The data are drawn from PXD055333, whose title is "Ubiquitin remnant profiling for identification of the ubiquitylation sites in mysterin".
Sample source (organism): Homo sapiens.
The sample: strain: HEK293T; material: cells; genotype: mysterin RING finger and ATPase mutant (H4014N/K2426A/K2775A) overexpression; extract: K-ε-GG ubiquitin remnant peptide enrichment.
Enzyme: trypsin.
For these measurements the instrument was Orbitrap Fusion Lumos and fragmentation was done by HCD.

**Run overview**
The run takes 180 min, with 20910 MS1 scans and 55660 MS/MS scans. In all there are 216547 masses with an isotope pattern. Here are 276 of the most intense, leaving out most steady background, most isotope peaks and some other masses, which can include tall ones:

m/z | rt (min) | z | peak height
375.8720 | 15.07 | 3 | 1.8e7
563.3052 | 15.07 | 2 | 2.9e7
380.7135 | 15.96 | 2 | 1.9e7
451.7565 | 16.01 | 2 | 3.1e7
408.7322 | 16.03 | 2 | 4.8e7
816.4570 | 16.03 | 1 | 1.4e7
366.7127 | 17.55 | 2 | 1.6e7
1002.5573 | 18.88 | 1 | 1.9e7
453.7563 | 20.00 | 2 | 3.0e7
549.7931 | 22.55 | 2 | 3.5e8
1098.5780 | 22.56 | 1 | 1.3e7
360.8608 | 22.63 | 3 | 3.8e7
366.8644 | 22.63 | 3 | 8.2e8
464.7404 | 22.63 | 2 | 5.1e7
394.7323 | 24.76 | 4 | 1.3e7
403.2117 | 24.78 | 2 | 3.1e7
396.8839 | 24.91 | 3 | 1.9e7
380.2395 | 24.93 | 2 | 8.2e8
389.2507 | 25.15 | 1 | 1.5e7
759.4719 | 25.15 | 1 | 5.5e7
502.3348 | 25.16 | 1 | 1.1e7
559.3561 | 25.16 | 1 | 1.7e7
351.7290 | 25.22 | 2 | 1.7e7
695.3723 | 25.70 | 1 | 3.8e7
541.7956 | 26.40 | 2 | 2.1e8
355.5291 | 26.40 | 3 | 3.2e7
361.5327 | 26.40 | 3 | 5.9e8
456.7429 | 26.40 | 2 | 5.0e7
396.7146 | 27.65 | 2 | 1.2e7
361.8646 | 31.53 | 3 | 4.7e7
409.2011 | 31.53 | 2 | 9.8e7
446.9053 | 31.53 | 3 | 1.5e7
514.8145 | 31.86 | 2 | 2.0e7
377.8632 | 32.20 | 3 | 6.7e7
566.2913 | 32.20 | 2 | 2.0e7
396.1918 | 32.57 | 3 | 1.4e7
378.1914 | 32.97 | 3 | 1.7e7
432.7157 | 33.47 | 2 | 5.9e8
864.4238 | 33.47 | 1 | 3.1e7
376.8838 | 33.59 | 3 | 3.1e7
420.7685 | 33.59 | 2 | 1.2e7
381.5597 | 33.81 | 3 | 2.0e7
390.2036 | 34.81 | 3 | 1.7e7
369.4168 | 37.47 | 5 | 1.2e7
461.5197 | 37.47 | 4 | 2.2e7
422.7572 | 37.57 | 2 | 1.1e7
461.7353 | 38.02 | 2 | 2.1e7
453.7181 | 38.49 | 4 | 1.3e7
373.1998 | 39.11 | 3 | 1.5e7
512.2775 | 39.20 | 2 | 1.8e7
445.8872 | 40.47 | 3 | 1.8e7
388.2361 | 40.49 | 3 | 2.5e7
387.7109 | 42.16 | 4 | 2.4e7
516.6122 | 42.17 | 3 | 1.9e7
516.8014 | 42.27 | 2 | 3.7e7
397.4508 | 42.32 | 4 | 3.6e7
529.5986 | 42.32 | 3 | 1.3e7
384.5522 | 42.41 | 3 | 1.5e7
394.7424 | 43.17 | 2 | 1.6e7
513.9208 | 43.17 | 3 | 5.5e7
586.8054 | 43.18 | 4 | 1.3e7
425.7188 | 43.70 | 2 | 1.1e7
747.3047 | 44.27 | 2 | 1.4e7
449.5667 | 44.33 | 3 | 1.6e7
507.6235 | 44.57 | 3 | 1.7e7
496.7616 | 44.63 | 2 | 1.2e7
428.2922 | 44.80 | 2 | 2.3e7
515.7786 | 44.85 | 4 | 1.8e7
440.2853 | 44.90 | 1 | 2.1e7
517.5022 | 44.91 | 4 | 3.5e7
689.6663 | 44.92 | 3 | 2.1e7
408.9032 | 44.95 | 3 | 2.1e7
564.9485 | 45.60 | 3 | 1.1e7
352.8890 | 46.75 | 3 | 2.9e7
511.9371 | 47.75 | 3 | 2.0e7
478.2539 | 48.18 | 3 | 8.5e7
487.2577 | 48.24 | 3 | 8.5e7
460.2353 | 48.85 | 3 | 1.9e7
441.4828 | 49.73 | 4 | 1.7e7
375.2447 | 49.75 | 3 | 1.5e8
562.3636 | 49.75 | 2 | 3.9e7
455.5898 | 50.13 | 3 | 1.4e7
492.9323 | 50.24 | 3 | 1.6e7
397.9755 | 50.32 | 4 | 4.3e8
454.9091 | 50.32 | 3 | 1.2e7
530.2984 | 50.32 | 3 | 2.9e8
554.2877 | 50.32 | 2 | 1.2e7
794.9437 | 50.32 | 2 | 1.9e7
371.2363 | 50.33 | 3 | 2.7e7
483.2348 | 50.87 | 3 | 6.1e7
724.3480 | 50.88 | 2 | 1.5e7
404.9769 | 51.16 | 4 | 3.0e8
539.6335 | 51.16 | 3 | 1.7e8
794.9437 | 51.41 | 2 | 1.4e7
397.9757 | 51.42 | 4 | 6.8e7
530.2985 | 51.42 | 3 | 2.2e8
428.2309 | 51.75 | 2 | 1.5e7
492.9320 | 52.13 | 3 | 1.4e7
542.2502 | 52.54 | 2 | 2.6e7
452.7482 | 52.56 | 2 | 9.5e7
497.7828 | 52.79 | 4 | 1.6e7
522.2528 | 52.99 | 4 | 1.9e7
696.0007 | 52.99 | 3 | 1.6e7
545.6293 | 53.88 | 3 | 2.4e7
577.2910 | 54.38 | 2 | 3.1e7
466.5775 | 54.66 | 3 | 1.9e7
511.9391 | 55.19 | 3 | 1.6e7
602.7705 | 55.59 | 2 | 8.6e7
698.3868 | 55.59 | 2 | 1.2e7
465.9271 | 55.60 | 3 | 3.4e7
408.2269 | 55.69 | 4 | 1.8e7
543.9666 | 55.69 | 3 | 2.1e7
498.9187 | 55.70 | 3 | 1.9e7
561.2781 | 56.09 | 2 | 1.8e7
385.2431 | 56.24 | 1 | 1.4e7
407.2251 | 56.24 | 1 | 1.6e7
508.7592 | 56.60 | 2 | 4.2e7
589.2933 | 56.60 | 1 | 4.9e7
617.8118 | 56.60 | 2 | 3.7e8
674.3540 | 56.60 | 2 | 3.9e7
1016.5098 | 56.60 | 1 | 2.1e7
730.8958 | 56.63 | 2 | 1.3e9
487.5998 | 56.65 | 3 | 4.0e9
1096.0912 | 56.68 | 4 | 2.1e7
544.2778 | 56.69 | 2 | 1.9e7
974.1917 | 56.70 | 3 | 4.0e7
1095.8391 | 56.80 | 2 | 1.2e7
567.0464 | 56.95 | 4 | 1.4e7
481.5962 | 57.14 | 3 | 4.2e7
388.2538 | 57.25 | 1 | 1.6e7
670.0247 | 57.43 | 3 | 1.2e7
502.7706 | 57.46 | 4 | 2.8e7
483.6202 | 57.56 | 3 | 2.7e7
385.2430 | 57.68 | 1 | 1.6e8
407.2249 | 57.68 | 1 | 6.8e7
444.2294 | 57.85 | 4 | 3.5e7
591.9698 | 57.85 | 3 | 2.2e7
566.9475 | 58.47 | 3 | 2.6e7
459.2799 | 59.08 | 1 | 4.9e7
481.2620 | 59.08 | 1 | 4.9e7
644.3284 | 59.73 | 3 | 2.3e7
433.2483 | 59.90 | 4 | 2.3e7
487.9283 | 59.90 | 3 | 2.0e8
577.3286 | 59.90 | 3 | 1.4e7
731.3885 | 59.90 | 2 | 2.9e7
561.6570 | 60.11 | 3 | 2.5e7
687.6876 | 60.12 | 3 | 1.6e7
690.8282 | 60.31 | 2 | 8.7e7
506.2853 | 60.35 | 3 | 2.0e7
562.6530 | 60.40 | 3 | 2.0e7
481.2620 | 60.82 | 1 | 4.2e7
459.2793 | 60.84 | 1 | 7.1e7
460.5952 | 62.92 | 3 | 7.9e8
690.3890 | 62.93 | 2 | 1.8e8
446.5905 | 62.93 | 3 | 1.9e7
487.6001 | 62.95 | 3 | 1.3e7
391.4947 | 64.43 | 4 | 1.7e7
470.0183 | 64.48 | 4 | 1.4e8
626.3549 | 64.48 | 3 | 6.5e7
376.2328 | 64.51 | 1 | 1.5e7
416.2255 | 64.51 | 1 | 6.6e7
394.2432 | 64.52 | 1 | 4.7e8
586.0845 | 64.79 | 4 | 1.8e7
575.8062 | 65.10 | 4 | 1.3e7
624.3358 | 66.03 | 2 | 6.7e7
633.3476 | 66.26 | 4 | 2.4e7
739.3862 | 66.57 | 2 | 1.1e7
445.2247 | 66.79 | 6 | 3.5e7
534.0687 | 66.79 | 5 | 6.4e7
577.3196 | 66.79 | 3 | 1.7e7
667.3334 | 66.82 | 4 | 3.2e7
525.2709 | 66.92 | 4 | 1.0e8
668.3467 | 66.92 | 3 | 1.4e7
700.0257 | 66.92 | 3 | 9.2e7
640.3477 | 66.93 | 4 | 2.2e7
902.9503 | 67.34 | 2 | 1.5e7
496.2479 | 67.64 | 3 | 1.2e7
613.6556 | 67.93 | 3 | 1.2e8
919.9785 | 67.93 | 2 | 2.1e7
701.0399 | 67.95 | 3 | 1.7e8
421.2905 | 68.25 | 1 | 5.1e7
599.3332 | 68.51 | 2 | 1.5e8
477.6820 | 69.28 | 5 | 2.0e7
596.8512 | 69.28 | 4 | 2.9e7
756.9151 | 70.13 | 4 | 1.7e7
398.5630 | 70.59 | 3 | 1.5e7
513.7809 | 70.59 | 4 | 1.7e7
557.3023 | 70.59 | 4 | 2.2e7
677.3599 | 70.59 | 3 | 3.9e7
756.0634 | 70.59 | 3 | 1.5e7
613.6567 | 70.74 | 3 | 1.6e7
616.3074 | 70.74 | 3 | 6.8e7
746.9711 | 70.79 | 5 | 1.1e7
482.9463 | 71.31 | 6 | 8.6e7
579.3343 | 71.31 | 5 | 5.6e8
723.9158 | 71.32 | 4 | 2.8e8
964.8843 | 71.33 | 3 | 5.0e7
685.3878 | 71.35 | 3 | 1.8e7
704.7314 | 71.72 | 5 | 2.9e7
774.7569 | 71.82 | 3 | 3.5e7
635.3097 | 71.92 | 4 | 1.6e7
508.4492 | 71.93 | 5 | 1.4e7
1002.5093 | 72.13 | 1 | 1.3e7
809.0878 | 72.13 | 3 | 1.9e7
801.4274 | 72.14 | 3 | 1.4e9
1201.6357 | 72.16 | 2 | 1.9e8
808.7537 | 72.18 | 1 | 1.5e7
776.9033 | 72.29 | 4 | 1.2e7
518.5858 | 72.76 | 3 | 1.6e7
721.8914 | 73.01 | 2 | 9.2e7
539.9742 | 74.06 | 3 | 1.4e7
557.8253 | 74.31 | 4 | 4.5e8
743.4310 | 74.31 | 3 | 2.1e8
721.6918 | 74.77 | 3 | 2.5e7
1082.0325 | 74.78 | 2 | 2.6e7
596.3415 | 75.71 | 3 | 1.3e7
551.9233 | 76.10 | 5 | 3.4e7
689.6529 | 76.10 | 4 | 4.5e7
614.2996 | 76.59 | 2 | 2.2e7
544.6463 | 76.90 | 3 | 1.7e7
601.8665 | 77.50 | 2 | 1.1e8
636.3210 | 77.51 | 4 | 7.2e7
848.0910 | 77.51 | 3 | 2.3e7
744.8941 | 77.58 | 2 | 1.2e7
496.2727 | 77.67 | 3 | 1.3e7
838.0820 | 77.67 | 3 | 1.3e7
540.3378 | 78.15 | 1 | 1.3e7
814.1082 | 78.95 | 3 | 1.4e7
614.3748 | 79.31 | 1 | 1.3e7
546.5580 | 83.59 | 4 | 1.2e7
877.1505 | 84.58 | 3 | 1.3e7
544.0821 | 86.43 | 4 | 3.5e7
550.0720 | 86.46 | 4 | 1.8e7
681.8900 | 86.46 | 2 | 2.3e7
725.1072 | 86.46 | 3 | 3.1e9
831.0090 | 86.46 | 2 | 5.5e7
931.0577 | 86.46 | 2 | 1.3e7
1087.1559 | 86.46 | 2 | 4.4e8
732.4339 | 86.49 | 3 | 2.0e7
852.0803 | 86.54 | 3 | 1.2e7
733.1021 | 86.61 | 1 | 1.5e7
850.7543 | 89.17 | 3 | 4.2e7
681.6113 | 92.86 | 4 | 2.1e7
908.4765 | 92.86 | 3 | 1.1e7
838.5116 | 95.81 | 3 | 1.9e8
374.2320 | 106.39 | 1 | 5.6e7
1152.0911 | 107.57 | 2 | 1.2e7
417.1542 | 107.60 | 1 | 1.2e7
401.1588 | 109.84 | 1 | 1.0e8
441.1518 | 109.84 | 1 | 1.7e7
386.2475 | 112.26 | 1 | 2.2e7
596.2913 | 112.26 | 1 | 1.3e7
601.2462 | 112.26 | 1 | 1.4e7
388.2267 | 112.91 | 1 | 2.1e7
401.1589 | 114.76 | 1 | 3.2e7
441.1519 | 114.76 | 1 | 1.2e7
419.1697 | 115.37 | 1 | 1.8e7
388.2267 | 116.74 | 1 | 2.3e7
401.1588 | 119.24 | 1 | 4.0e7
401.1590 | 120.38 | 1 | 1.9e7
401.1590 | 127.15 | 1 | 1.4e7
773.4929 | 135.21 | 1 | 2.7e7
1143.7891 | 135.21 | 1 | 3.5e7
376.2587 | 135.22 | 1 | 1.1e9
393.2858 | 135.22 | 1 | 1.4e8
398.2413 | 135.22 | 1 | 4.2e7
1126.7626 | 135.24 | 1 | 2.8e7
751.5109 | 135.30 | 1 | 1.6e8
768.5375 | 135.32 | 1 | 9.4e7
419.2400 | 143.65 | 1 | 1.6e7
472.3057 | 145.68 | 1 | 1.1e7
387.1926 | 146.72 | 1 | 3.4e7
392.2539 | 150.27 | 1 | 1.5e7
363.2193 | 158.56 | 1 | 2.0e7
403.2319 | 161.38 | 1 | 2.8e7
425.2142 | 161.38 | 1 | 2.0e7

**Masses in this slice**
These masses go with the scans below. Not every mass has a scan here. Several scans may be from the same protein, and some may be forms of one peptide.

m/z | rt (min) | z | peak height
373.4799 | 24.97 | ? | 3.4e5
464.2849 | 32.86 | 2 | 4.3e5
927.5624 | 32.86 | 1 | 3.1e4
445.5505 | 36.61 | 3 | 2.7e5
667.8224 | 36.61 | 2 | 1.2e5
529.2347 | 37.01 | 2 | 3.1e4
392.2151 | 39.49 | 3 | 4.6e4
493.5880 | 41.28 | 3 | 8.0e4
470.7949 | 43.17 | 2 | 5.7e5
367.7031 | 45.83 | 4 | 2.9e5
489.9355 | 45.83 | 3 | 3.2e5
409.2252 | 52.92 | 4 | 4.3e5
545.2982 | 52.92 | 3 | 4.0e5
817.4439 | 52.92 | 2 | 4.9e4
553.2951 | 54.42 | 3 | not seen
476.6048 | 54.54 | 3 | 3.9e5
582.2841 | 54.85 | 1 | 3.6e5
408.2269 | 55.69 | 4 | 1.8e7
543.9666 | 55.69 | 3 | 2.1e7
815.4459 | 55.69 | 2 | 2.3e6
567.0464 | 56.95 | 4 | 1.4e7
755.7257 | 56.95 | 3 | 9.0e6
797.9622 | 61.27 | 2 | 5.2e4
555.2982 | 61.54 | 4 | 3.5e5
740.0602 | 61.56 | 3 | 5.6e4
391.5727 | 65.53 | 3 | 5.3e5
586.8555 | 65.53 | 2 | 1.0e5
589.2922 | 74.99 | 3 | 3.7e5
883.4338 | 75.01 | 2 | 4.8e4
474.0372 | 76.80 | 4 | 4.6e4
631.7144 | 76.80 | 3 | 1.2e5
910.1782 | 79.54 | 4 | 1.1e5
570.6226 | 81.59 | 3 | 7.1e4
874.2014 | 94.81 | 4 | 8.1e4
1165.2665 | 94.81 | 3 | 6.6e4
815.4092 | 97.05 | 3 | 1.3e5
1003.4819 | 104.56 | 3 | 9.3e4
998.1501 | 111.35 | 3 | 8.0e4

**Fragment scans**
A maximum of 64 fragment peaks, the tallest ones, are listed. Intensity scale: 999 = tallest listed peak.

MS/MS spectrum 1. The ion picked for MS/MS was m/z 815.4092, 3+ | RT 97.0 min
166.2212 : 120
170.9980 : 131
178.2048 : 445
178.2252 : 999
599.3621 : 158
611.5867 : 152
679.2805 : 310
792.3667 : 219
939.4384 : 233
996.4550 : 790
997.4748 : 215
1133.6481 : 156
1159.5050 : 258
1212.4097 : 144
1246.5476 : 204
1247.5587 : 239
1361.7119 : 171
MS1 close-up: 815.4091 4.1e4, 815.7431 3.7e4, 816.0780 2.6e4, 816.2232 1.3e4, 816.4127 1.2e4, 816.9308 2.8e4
Best candidate: ETGVIEK(+114.04)LLTSYGFIQC(+57.02)SER (very likely, 90%)
Protein: Cold shock domain-containing protein E1 (CSDE1, O75534)
Peak annotations: 679.2805 y5+; 792.3667 y6+; 939.4384 y7+; 996.4550 y8+; 1159.5050 y9+; 1246.5476 y10+; 1247.5587 y10+ M+1

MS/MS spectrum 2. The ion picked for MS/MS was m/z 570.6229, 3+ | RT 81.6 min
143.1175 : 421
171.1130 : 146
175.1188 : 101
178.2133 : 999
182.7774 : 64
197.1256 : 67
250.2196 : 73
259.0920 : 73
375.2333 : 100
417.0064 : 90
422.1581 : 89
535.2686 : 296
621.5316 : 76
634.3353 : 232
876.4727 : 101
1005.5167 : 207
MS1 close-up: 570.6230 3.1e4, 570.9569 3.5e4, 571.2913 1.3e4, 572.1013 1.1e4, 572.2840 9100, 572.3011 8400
Best candidate: GLEEYLEK(+114.04)VC(+57.02)SIR (near certain, 99%)
Protein: Sorting nexin-27 (SNX27, Q96L92)
Peak annotations: 143.1175 a2+; 171.1130 b2+; 175.1188 y1+; 259.0920 int(EE); 375.2333 y3+; 422.1581 int(EEY); 535.2686 y4+; 634.3353 y5+; 876.4727 y6+; 1005.5167 y7+

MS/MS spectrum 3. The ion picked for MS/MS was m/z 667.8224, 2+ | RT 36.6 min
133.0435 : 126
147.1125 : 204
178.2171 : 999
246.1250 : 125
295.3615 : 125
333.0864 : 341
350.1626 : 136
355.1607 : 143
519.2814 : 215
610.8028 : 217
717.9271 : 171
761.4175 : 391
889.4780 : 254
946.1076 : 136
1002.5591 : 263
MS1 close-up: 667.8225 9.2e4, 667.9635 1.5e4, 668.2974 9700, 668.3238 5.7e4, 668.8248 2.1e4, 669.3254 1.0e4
Best candidate: GDC(+57.02)LQK(+114.04)GESVK (near certain, 99%)
Protein: Cold shock domain-containing protein E1 (CSDE1, O75534)
Peak annotations: 133.0435 imm. C(cam); 147.1125 y1+; 333.0864 b3+; 519.2814 y5+; 761.4175 y6+; 889.4780 y7+; 1002.5591 y8+

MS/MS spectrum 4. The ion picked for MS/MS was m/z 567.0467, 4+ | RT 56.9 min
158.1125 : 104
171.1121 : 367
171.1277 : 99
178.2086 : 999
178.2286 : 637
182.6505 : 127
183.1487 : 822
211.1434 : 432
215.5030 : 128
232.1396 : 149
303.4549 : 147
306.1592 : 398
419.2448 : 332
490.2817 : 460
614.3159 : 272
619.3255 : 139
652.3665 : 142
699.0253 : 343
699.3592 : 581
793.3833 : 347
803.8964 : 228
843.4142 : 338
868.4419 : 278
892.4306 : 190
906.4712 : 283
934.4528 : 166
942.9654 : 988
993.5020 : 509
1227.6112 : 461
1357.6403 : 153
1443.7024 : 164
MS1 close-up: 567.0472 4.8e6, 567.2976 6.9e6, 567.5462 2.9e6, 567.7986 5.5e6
Best candidate: AVPIAQK(+114.04)SEPHSLSSEALMR (near certain, 99%)
Protein: Diablo IAP-binding mitochondrial protein (DIABLO, Q9NR28)
Peak annotations: 171.1121 b2+; 183.1487 int(PI-CO); 211.1434 int(PI); 306.1592 y2+; 419.2448 y3+; 490.2817 y4+; 614.3159 y11++; 619.3255 y5+; 699.0253 y18+++; 699.3592 y18+++ M+1; 793.3833 y7+; 843.4142 y14++; 906.4712 y8+; 934.4528 y16-NH3++; 942.9654 y16++; 993.5020 y9+; 1227.6112 y11+; 1443.7024 y13+

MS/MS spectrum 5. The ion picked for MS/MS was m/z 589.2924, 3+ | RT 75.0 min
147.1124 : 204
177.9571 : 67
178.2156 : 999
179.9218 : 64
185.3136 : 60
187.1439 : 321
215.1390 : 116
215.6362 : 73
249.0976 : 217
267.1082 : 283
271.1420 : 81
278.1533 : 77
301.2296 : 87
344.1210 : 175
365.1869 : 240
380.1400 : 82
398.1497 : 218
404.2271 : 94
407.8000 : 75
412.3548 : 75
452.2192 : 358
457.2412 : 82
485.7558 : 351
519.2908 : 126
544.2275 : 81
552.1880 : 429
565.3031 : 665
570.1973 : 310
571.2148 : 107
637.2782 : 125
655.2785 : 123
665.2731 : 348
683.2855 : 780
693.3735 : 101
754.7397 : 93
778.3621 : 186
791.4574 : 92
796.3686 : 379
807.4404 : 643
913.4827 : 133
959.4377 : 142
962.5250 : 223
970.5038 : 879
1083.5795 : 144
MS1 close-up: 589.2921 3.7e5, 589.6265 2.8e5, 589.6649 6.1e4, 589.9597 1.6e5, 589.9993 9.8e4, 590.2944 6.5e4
Best candidate: EHMGDILYK(+114.04)LSSMK (near certain, 99%)
Protein: V-type proton ATPase catalytic subunit A (ATP6V1A, P38606)
Peak annotations: 147.1124 y1+; 249.0976 b2-H2O+; 267.1082 b2+; 278.1533 y2+; 365.1869 y3+; 380.1400 b3-H2O+; 398.1497 b3+; 404.2271 y6++; 452.2192 y4+; 485.7558 y7++; 519.2908 int(LYK(+114.04)); 552.1880 b5-H2O+; 565.3031 y5+; 570.1973 b5+; 665.2731 b6-H2O+; 683.2855 b6+; 778.3621 b7-H2O+; 796.3686 b7+; 807.4404 y6+; 959.4377 b8+; 970.5038 y7+; 1083.5795 y8+

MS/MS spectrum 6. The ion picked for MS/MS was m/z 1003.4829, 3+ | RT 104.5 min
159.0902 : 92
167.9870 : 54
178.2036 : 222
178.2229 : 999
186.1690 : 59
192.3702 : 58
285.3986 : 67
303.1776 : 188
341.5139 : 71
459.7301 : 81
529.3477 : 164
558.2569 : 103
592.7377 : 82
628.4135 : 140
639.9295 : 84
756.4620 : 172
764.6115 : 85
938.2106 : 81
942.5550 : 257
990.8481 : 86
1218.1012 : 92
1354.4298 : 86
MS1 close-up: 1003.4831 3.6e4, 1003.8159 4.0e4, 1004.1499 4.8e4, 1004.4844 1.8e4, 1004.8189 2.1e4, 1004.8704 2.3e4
Best candidate: (-17.03)-QYTSLLGK(+114.04)M(+15.99)NSEEEDEVWQVIIGAR (toss-up, 60%) or something unlisted (toss-up, 40%)
Protein: Diablo IAP-binding mitochondrial protein (DIABLO, Q9NR28), if the peptide is right
Peak annotations: 159.0902 imm. W; 303.1776 y3+; 529.3477 y5+; 558.2569 b5-H2O+; 628.4135 y6+; 756.4620 y7+; 942.5550 y8+

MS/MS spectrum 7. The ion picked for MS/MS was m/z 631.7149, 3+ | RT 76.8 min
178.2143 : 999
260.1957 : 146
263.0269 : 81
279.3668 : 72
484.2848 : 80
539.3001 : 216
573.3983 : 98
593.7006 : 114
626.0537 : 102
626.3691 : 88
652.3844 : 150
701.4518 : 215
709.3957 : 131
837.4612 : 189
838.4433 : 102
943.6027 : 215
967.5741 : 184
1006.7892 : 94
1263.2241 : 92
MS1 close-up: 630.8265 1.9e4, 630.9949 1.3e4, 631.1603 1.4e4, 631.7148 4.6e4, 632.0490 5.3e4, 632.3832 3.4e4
Best candidate: RLPDGIGQLK(+114.04)QLSILK (near certain, 99%)
Protein: Protein scribble homolog (SCRIB, Q14160)
Peak annotations: 260.1957 y2+; 539.3001 b5+; 573.3983 y5+; 652.3844 b6+; 701.4518 y6+; 709.3957 b7+; 837.4612 b8+; 943.6027 y7+

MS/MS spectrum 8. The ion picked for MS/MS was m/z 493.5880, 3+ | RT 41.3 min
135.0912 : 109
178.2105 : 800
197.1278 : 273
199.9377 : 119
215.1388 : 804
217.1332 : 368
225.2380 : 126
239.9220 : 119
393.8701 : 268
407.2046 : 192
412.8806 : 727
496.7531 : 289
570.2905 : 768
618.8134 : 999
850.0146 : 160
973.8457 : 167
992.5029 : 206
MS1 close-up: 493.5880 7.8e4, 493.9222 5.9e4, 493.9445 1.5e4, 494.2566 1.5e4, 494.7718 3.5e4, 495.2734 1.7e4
Best candidate: ELPFGDKDTK(+114.04)SK (toss-up, 45%) or ELPFGDK(+114.04)DTKSK (long shot, 30%) or ELPFGDKDTKSK(+114.04) (long shot, 15%)
The peaks do not settle the modification site.
Protein: Cold shock domain-containing protein E1 (CSDE1, O75534)
Peak annotations, taking the likeliest candidate: 215.1388 a2+; 412.8806 y10+++; 496.7531 y8++; 570.2905 y9++; 618.8134 y10++; 992.5029 y8+

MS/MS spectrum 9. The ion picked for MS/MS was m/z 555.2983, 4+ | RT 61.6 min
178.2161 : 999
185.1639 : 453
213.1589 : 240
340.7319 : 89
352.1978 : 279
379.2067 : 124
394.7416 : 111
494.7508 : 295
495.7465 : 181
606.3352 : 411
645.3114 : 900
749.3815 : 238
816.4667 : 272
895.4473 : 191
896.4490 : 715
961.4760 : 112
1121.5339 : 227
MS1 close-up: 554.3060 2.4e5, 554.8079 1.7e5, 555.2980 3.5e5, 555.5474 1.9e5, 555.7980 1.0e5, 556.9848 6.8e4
Best candidate: LQHINPLLPAC(+57.02)LNK(+114.04)EESK (very likely, 85%) or LQHINPLLPAC(+57.02)LNKEESK(+114.04) (long shot, 5%)
The peaks do not settle the modification site.
Protein: Mini-chromosome maintenance complex-binding protein (MCMBP, Q9BTE3)
Peak annotations, taking the likeliest candidate: 352.1978 b6++; 379.2067 b3+; 606.3352 b5+; 645.3114 y10++; 749.3815 y12-H2O++; 816.4667 b7+; 961.4760 y7+; 1121.5339 y8+

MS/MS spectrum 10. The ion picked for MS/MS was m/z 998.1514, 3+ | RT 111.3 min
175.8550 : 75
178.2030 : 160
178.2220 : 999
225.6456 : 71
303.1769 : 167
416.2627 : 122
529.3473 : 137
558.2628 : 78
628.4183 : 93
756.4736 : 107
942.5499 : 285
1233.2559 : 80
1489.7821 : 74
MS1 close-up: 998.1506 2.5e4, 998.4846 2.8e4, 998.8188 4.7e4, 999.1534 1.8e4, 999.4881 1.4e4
Best candidate: (-17.03)-QYTSLLGK(+114.04)MNSEEEDEVWQVIIGAR (very likely, 90%)
Protein: Diablo IAP-binding mitochondrial protein (DIABLO, Q9NR28)
Peak annotations: 303.1769 y3+; 416.2627 y4+; 529.3473 y5+; 558.2628 b5-H2O+; 628.4183 y6+; 756.4736 y7+; 942.5499 y8+

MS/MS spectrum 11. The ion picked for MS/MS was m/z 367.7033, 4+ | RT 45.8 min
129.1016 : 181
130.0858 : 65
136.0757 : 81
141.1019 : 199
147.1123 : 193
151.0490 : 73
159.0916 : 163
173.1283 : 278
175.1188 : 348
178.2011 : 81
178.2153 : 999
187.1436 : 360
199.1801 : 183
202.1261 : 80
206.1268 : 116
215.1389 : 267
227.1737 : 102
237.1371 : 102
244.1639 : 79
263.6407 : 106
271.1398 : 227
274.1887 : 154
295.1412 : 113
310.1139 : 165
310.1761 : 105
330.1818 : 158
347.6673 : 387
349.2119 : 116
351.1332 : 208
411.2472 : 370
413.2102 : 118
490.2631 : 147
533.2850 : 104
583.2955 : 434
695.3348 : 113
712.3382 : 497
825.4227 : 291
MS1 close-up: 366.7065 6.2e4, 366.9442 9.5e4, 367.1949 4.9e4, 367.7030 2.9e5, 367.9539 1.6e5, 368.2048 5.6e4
Best candidate: SK(+114.04)VTLLEGDHVR (near certain, 99%)
Protein: Cold shock domain-containing protein E1 (CSDE1, O75534)
Peak annotations: 175.1188 y1+; 206.1268 y3++; 263.6407 y4++; 274.1887 y2+; 310.1139 int(GDH); 330.1818 b2+; 347.6673 y6-H2O++; 411.2472 y3+; 413.2102 y7++; 583.2955 y5+; 712.3382 y6+; 825.4227 y7+

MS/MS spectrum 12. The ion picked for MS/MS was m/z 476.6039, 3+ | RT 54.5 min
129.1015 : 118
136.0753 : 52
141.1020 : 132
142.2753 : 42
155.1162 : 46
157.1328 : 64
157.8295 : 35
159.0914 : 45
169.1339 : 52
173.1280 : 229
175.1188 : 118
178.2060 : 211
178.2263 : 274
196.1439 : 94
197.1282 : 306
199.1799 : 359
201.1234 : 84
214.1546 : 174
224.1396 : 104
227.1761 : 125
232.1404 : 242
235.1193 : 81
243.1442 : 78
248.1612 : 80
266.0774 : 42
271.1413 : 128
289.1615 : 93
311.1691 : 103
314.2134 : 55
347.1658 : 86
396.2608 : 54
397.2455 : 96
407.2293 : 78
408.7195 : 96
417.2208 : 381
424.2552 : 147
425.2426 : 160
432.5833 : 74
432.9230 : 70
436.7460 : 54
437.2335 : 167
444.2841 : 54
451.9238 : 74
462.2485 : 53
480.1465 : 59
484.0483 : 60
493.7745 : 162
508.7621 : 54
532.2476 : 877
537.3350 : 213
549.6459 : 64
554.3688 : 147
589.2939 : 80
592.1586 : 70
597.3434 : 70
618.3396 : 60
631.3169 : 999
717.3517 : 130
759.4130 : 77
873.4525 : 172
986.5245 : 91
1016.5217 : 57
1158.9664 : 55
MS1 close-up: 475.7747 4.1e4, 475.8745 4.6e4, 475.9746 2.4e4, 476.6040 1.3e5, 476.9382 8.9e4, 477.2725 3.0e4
Best candidate: QLSILK(+114.04)VDQNR (near certain, 99%)
Protein: Protein scribble homolog (SCRIB, Q14160)
Peak annotations: 173.1280 int(LS-CO); 175.1188 y1+; 199.1799 int(IL-CO); 201.1234 int(LS); 214.1546 a2+; 224.1396 b2-H2O+; 227.1761 int(IL); 289.1615 y2+; 311.1691 b3-H2O+; 417.2208 y3+; 424.2552 b4-H2O+; 425.2426 b4-NH3+; 437.2335 y6++; 493.7745 y7++; 532.2476 y4+; 537.3350 b5-H2O+; 618.3396 b10-H2O++; 631.3169 y5+; 873.4525 y6+

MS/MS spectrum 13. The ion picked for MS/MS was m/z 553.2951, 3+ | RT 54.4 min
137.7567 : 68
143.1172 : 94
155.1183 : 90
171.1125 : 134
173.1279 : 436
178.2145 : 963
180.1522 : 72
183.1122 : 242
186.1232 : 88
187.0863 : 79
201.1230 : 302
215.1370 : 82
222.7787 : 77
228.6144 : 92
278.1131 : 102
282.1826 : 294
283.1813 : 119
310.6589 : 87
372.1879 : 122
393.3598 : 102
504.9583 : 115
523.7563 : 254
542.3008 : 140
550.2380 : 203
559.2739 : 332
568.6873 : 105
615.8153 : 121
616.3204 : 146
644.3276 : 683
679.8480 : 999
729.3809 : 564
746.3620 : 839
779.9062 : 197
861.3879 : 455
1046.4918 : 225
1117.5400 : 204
Best candidate: VTVAGLAGKDPVQC(+57.02)SR (near certain, 99%)
Protein: Parkinson disease protein 7 (PARK7, Q99497)
Peak annotations: 143.1172 int(VA-CO); 171.1125 int(VA); 173.1279 a2+; 183.1122 b2-H2O+; 186.1232 int(GK); 201.1230 b2+; 282.1826 b3-H2O+; 372.1879 int(AGKD); 523.7563 y9++; 550.2380 y4+; 559.2739 y10++; 615.8153 y11++; 616.3204 y11++ M+1; 644.3276 y12++; 679.8480 y13++; 729.3809 y14++; 746.3620 y6+; 779.9062 y15++; 861.3879 y7+; 1117.5400 y10+

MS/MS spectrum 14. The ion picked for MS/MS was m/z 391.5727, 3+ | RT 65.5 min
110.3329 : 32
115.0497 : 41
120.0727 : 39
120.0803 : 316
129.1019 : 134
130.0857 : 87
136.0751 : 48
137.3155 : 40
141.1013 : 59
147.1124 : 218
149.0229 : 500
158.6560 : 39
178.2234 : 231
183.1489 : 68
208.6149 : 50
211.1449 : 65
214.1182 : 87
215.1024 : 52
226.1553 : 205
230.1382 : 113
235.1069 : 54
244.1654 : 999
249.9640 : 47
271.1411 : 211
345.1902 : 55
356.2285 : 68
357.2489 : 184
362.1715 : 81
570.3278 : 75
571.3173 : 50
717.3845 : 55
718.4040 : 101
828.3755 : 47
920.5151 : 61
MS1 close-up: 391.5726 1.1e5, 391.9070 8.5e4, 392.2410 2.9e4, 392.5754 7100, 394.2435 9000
Best candidate: IK(+114.04)VDFVIPK (near certain, 99%)
Protein: Cold shock domain-containing protein E1 (CSDE1, O75534)
Peak annotations: 120.0803 imm. F; 129.1019 y1-H2O+; 130.0857 y1-NH3+; 147.1124 y1+; 183.1489 int(IP-CO); 211.1449 int(IP); 215.1024 int(VD); 226.1553 y2-H2O+; 244.1654 y2+; 356.2285 b2+; 357.2489 y3+; 362.1715 int(VDF); 570.3278 b4+; 717.3845 b5+

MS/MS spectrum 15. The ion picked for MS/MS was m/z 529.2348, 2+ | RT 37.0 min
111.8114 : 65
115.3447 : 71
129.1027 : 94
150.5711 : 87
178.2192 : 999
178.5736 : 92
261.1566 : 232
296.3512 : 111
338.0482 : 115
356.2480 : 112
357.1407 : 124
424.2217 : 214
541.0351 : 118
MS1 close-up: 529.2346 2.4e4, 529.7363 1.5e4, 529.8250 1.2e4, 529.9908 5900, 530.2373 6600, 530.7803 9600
Best candidate: EKSC(+57.02)EYNK (toss-up, 55%) or something unlisted (toss-up, 45%)
Protein: Zinc finger protein 793 (ZNF793, Q6ZN11), if the peptide is right
Peak annotations: 129.1027 y1-H2O+; 261.1566 y2+; 424.2217 y3+

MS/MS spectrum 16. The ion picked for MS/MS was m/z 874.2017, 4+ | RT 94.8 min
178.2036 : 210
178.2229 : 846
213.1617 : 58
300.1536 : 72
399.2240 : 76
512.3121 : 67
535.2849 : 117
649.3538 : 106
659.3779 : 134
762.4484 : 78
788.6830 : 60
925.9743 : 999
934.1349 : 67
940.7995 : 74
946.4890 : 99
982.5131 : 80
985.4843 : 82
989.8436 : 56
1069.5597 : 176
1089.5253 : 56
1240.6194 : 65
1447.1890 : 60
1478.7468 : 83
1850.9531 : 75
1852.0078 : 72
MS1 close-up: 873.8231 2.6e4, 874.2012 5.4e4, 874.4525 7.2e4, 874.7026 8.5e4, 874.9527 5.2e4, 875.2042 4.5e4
Best candidate: VLDALFPC(+57.02)VQGGTTAIPGAFGC(+57.02)GK(+114.04)TVISQSLSK (very likely, 90%)
Protein: V-type proton ATPase catalytic subunit A (ATP6V1A, P38606)
Peak annotations: 213.1617 b2+; 300.1536 int(LDA); 399.2240 b4+; 512.3121 b5+; 649.3538 y6+; 659.3779 b6+; 762.4484 y7+; 925.9743 y17++; 982.5131 y18++; 1240.6194 b12-NH3+; 1478.7468 y13+; 1850.9531 y17+

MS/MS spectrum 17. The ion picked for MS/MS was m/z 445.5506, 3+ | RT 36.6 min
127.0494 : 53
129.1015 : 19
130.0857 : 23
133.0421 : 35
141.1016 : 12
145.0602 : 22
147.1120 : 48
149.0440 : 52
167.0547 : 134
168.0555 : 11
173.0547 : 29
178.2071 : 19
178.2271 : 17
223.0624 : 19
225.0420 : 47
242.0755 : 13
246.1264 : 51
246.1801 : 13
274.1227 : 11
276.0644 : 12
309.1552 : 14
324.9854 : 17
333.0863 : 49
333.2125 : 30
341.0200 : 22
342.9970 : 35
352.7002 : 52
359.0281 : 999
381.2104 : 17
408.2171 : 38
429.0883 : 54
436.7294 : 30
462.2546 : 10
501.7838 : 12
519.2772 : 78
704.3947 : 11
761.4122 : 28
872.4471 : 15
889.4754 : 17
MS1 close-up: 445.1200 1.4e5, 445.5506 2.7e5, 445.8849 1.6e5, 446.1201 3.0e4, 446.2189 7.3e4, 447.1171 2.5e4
The same neutral mass as scan 3, at another charge and at about the same time. Shared peaks include that scan's b3+, y1+, y5+, y6+ and y7+.
Best candidate: GDC(+57.02)LQK(+114.04)GESVK (near certain, 99%)
Protein: Cold shock domain-containing protein E1 (CSDE1, O75534)
Peak annotations: 129.1015 y1-H2O+; 130.0857 y1-NH3+; 133.0421 imm. C(cam); 145.0602 a2+; 147.1120 y1+; 173.0547 b2+; 246.1801 y2+; 333.0863 b3+; 333.2125 y3+; 381.2104 y6++; 436.7294 y7-NH3++; 462.2546 y4+; 501.7838 y8++; 519.2772 y5+; 761.4122 y6+; 872.4471 y7-NH3+; 889.4754 y7+

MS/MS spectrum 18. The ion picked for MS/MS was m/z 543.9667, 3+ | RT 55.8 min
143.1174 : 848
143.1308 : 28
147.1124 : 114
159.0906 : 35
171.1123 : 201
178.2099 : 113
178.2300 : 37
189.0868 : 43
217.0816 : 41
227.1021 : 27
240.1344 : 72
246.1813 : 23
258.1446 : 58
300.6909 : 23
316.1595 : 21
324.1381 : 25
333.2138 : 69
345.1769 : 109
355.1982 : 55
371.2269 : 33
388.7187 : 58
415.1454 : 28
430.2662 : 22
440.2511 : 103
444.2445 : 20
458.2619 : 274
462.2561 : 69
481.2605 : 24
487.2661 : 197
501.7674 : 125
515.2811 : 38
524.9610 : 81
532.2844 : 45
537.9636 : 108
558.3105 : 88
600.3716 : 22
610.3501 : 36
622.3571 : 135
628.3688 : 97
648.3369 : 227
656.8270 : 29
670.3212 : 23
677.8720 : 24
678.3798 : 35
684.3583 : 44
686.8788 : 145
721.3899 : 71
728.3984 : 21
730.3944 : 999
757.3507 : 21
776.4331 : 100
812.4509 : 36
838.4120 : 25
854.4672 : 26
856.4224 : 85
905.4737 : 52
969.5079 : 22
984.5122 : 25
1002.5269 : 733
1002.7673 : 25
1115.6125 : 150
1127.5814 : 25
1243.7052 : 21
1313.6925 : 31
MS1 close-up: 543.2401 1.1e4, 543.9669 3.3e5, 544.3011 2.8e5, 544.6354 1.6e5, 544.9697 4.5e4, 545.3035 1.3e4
Best candidate: GLSEKLPEKWESVK (near certain, 99%)
Protein: Ribosomal L1 domain-containing protein 1 (RSL1D1, O76021)
Peak annotations: 143.1174 a2+; 147.1124 y1+; 159.0906 imm. W; 171.1123 b2+; 189.0868 int(SE-CO); 217.0816 int(SE); 227.1021 int(PE); 240.1344 b3-H2O+; 246.1813 y2+; 258.1446 b3+; 316.1595 y5-NH3++; 333.2138 y3+; 345.1769 int(SEK); 355.1982 int(PEK); 371.2269 int(EKL); 388.7187 y6++; 444.2445 y4-H2O+; 458.2619 int(LSEK); 462.2561 y4+; 487.2661 y12+++; 501.7674 y8++; 515.2811 b5+; 524.9610 y13+++; 537.9636 parent-H2O+++; 558.3105 y9++; 600.3716 a6+; 622.3571 y10++; 628.3688 b6+; 648.3369 y5+; 670.3212 int(PEKWE); 677.8720 y11-H2O++; 678.3798 y11-H2O++ M+1; 686.8788 y11++; 721.3899 y12-H2O++; 730.3944 y12++; 757.3507 int(PEKWES); 776.4331 y6+; 854.4672 b8+; 905.4737 y7+; 984.5122 y8-H2O+; 1002.5269 y8+; 1115.6125 y9+; 1243.7052 y10+

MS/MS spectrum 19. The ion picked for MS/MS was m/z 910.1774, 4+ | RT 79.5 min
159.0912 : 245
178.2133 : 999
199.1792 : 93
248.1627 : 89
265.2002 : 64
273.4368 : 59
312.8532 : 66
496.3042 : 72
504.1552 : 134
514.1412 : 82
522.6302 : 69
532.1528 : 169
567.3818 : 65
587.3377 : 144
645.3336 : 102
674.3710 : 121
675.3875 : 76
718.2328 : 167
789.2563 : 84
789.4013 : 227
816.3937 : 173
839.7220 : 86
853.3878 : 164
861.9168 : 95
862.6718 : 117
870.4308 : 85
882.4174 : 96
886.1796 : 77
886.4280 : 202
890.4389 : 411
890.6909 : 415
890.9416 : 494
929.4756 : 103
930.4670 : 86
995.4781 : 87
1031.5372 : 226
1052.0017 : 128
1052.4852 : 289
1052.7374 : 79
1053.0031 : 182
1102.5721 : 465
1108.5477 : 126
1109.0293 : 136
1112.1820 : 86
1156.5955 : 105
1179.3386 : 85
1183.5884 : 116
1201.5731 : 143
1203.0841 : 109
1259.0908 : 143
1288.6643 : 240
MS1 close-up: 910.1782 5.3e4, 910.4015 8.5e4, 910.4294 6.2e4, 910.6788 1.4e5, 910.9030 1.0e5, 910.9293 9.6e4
Best candidate: none found

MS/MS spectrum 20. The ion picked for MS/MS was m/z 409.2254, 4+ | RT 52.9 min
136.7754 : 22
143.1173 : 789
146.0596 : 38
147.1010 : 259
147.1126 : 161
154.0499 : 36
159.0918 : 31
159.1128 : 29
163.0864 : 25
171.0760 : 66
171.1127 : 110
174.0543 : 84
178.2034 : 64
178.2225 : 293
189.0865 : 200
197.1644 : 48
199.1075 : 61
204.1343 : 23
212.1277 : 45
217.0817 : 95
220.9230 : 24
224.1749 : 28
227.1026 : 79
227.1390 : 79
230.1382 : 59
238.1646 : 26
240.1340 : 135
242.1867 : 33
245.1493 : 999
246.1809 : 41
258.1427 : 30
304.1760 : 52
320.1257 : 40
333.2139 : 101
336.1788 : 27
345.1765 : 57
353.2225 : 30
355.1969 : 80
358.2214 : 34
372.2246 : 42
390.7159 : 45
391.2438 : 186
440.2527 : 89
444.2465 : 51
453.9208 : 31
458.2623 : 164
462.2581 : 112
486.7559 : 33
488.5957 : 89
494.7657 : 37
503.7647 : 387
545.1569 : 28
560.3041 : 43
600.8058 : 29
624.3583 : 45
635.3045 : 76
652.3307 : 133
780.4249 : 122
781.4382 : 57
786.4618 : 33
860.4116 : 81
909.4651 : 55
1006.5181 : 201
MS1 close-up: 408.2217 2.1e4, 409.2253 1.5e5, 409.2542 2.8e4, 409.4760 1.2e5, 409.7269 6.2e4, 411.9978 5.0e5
Compared with scan 18, the neutral mass is about 3.99 Da heavier. Shared peaks include that scan's b2+, b3+, y1+, y2+, y3+ and y4+. Shifted by that mass, divided by the ion's charge: that scan's y5+ to 652.3307, y6+ to 780.4249, y6++ to 390.7159, y7+ to 909.4651, y8+ to 1006.5181.
Best candidate: GLSEKLPEKW(+3.99)ESVK (very likely, 90%)
Protein: Ribosomal L1 domain-containing protein 1 (RSL1D1, O76021)
Peak annotations: 143.1173 a2+; 147.1126 y1+; 159.0918 imm. W; 171.1127 b2+; 189.0865 int(SE-CO); 199.1075 int(PE-CO); 217.0817 int(SE); 227.1026 int(PE); 240.1340 b3-H2O+; 242.1867 int(KL); 246.1809 y2+; 258.1427 b3+; 320.1257 int(W(+3.99)E); 333.2139 y3+; 336.1788 y8+++; 345.1765 int(SEK); 355.1969 int(PEK); 390.7159 y6++; 444.2465 y4-H2O+; 458.2623 int(LSEK); 462.2581 y4+; 488.5957 y12+++; 503.7647 y8++; 560.3041 y9++; 624.3583 y10++; 635.3045 y5-NH3+; 652.3307 y5+; 780.4249 y6+; 909.4651 y7+; 1006.5181 y8+

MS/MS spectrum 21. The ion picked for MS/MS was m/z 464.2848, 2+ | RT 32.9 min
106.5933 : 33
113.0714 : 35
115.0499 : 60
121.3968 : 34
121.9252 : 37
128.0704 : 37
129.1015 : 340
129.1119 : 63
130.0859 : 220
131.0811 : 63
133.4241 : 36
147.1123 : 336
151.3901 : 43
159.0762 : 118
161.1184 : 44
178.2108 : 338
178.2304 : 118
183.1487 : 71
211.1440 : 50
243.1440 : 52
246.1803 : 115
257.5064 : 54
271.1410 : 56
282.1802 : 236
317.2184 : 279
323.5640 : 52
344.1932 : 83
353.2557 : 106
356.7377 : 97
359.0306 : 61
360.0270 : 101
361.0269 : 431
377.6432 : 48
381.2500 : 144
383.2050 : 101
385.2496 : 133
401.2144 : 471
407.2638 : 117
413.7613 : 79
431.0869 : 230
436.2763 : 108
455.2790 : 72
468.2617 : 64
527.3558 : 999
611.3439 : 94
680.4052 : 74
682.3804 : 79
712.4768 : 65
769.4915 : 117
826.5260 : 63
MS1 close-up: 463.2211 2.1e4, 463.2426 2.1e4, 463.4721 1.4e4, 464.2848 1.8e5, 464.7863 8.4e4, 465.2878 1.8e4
Best candidate: TGK(+114.04)PIAVK (near certain, 99%)
Protein: Cold shock domain-containing protein E1 (CSDE1, O75534)
Peak annotations: 129.1015 y1-H2O+; 130.0859 y1-NH3+; 131.0811 a2+; 147.1123 y1+; 159.0762 b2+; 183.1487 int(PI-CO); 211.1440 int(PI); 246.1803 y2+; 282.1802 int(PIA); 317.2184 y3+; 381.2500 int(PIAV); 383.2050 b3-H2O+; 385.2496 y6++; 401.2144 b3+; 413.7613 y7++; 455.2790 parent-H2O++; 527.3558 y5+; 611.3439 b5+; 682.3804 b6+; 769.4915 y6+; 826.5260 y7+

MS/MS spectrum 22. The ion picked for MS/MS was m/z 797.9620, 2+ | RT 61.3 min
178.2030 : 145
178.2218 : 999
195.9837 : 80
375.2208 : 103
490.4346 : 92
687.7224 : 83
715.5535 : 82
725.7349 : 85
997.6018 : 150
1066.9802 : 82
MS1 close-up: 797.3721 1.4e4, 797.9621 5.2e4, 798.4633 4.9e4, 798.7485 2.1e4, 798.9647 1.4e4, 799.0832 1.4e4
Best candidate: EVAAQVK(+114.04)APLVLKD (long shot, 35%) or EVAAQVKAPLVLK(+114.04)D (long shot, 25%) or something unlisted (toss-up, 40%)
The peaks do not settle the modification site.
Protein: Parkinson disease protein 7 (PARK7, Q99497), if the peptide is right
Peak annotations, taking the likeliest candidate: 375.2208 y3+; 997.6018 y8+

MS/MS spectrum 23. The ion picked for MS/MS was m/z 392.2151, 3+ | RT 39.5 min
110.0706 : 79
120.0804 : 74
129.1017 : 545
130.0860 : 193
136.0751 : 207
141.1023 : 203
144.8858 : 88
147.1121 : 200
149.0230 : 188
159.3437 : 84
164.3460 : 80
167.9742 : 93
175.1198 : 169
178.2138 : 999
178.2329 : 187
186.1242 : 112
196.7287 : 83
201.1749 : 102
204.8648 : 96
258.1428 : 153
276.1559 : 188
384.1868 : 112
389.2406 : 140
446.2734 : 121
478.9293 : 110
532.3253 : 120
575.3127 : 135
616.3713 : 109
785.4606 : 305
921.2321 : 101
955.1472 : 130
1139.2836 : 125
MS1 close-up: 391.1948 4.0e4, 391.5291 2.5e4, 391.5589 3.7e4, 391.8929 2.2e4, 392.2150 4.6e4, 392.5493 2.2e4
Best candidate: unknown

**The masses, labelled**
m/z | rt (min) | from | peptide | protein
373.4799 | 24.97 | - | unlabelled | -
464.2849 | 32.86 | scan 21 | TGK(+114.04)PIAVK | CSDE1
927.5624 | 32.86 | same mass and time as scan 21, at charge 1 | TGK(+114.04)PIAVK | CSDE1
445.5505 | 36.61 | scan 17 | GDC(+57.02)LQK(+114.04)GESVK | CSDE1
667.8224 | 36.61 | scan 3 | GDC(+57.02)LQK(+114.04)GESVK | CSDE1
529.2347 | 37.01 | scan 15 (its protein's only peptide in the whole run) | EKSC(+57.02)EYNK (uncertain) | ZNF793, if the peptide is right (rests on one peptide)
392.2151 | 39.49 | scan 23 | unlabelled | -
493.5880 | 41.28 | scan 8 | ELPFGDKDTK(+114.04)SK (site uncertain) | CSDE1
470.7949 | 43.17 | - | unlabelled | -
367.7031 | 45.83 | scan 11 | SK(+114.04)VTLLEGDHVR | CSDE1
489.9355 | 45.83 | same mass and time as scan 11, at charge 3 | SK(+114.04)VTLLEGDHVR | CSDE1
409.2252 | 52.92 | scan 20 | GLSEKLPEKW(+3.99)ESVK | RSL1D1
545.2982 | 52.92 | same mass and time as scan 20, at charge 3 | GLSEKLPEKW(+3.99)ESVK | RSL1D1
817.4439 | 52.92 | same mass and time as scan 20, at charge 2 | GLSEKLPEKW(+3.99)ESVK | RSL1D1
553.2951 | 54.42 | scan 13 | VTVAGLAGKDPVQC(+57.02)SR | PARK7
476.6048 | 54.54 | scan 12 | QLSILK(+114.04)VDQNR | SCRIB
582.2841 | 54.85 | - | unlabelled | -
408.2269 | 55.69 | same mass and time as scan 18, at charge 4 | GLSEKLPEKWESVK | RSL1D1
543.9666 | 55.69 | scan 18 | GLSEKLPEKWESVK | RSL1D1
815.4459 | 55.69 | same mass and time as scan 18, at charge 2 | GLSEKLPEKWESVK | RSL1D1
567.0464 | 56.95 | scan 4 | AVPIAQK(+114.04)SEPHSLSSEALMR | DIABLO
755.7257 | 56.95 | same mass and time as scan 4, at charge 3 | AVPIAQK(+114.04)SEPHSLSSEALMR | DIABLO
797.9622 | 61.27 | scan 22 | EVAAQVK(+114.04)APLVLKD (only a guess) | PARK7, if the peptide is right
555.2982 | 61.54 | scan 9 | LQHINPLLPAC(+57.02)LNK(+114.04)EESK (site uncertain) | MCMBP
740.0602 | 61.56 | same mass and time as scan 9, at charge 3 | LQHINPLLPAC(+57.02)LNK(+114.04)EESK (site uncertain) | MCMBP
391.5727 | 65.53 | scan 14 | IK(+114.04)VDFVIPK | CSDE1
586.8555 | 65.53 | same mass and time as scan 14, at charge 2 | IK(+114.04)VDFVIPK | CSDE1
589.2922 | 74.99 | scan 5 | EHMGDILYK(+114.04)LSSMK | ATP6V1A
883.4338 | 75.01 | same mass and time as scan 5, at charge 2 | EHMGDILYK(+114.04)LSSMK | ATP6V1A
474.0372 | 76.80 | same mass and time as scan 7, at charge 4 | RLPDGIGQLK(+114.04)QLSILK | SCRIB
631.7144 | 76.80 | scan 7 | RLPDGIGQLK(+114.04)QLSILK | SCRIB
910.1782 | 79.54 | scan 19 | unlabelled | -
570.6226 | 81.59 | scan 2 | GLEEYLEK(+114.04)VC(+57.02)SIR | SNX27
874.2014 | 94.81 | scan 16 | VLDALFPC(+57.02)VQGGTTAIPGAFGC(+57.02)GK(+114.04)TVISQSLSK | ATP6V1A
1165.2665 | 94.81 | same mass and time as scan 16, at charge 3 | VLDALFPC(+57.02)VQGGTTAIPGAFGC(+57.02)GK(+114.04)TVISQSLSK | ATP6V1A
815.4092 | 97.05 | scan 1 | ETGVIEK(+114.04)LLTSYGFIQC(+57.02)SER | CSDE1
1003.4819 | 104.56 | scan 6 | (-17.03)-QYTSLLGK(+114.04)M(+15.99)NSEEEDEVWQVIIGAR (uncertain) | DIABLO, if the peptide is right
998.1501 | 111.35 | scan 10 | (-17.03)-QYTSLLGK(+114.04)MNSEEEDEVWQVIIGAR | DIABLO

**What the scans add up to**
- Scans 1, 3, 8, 11, 14, 17 and 21: 6 peptides of Cold shock domain-containing protein E1 (CSDE1, O75534). These scans cover residues 26-45, 79-86, 287-317 and 643-653 of its 798 residues.
- Scans 4 and 10: 2 peptides of Diablo IAP-binding mitochondrial protein (DIABLO, Q9NR28). These scans cover residues 56-75 and 116-140 of its 239 residues. Scan 6 may belong here too.
- Scans 5 and 16: 2 peptides of V-type proton ATPase catalytic subunit A (ATP6V1A, P38606). These scans cover residues 233-265 and 572-585 of its 617 residues.
- Scans 7 and 12: 2 peptides of Protein scribble homolog (SCRIB, Q14160). These scans cover residues 257-277 of its 1655 residues.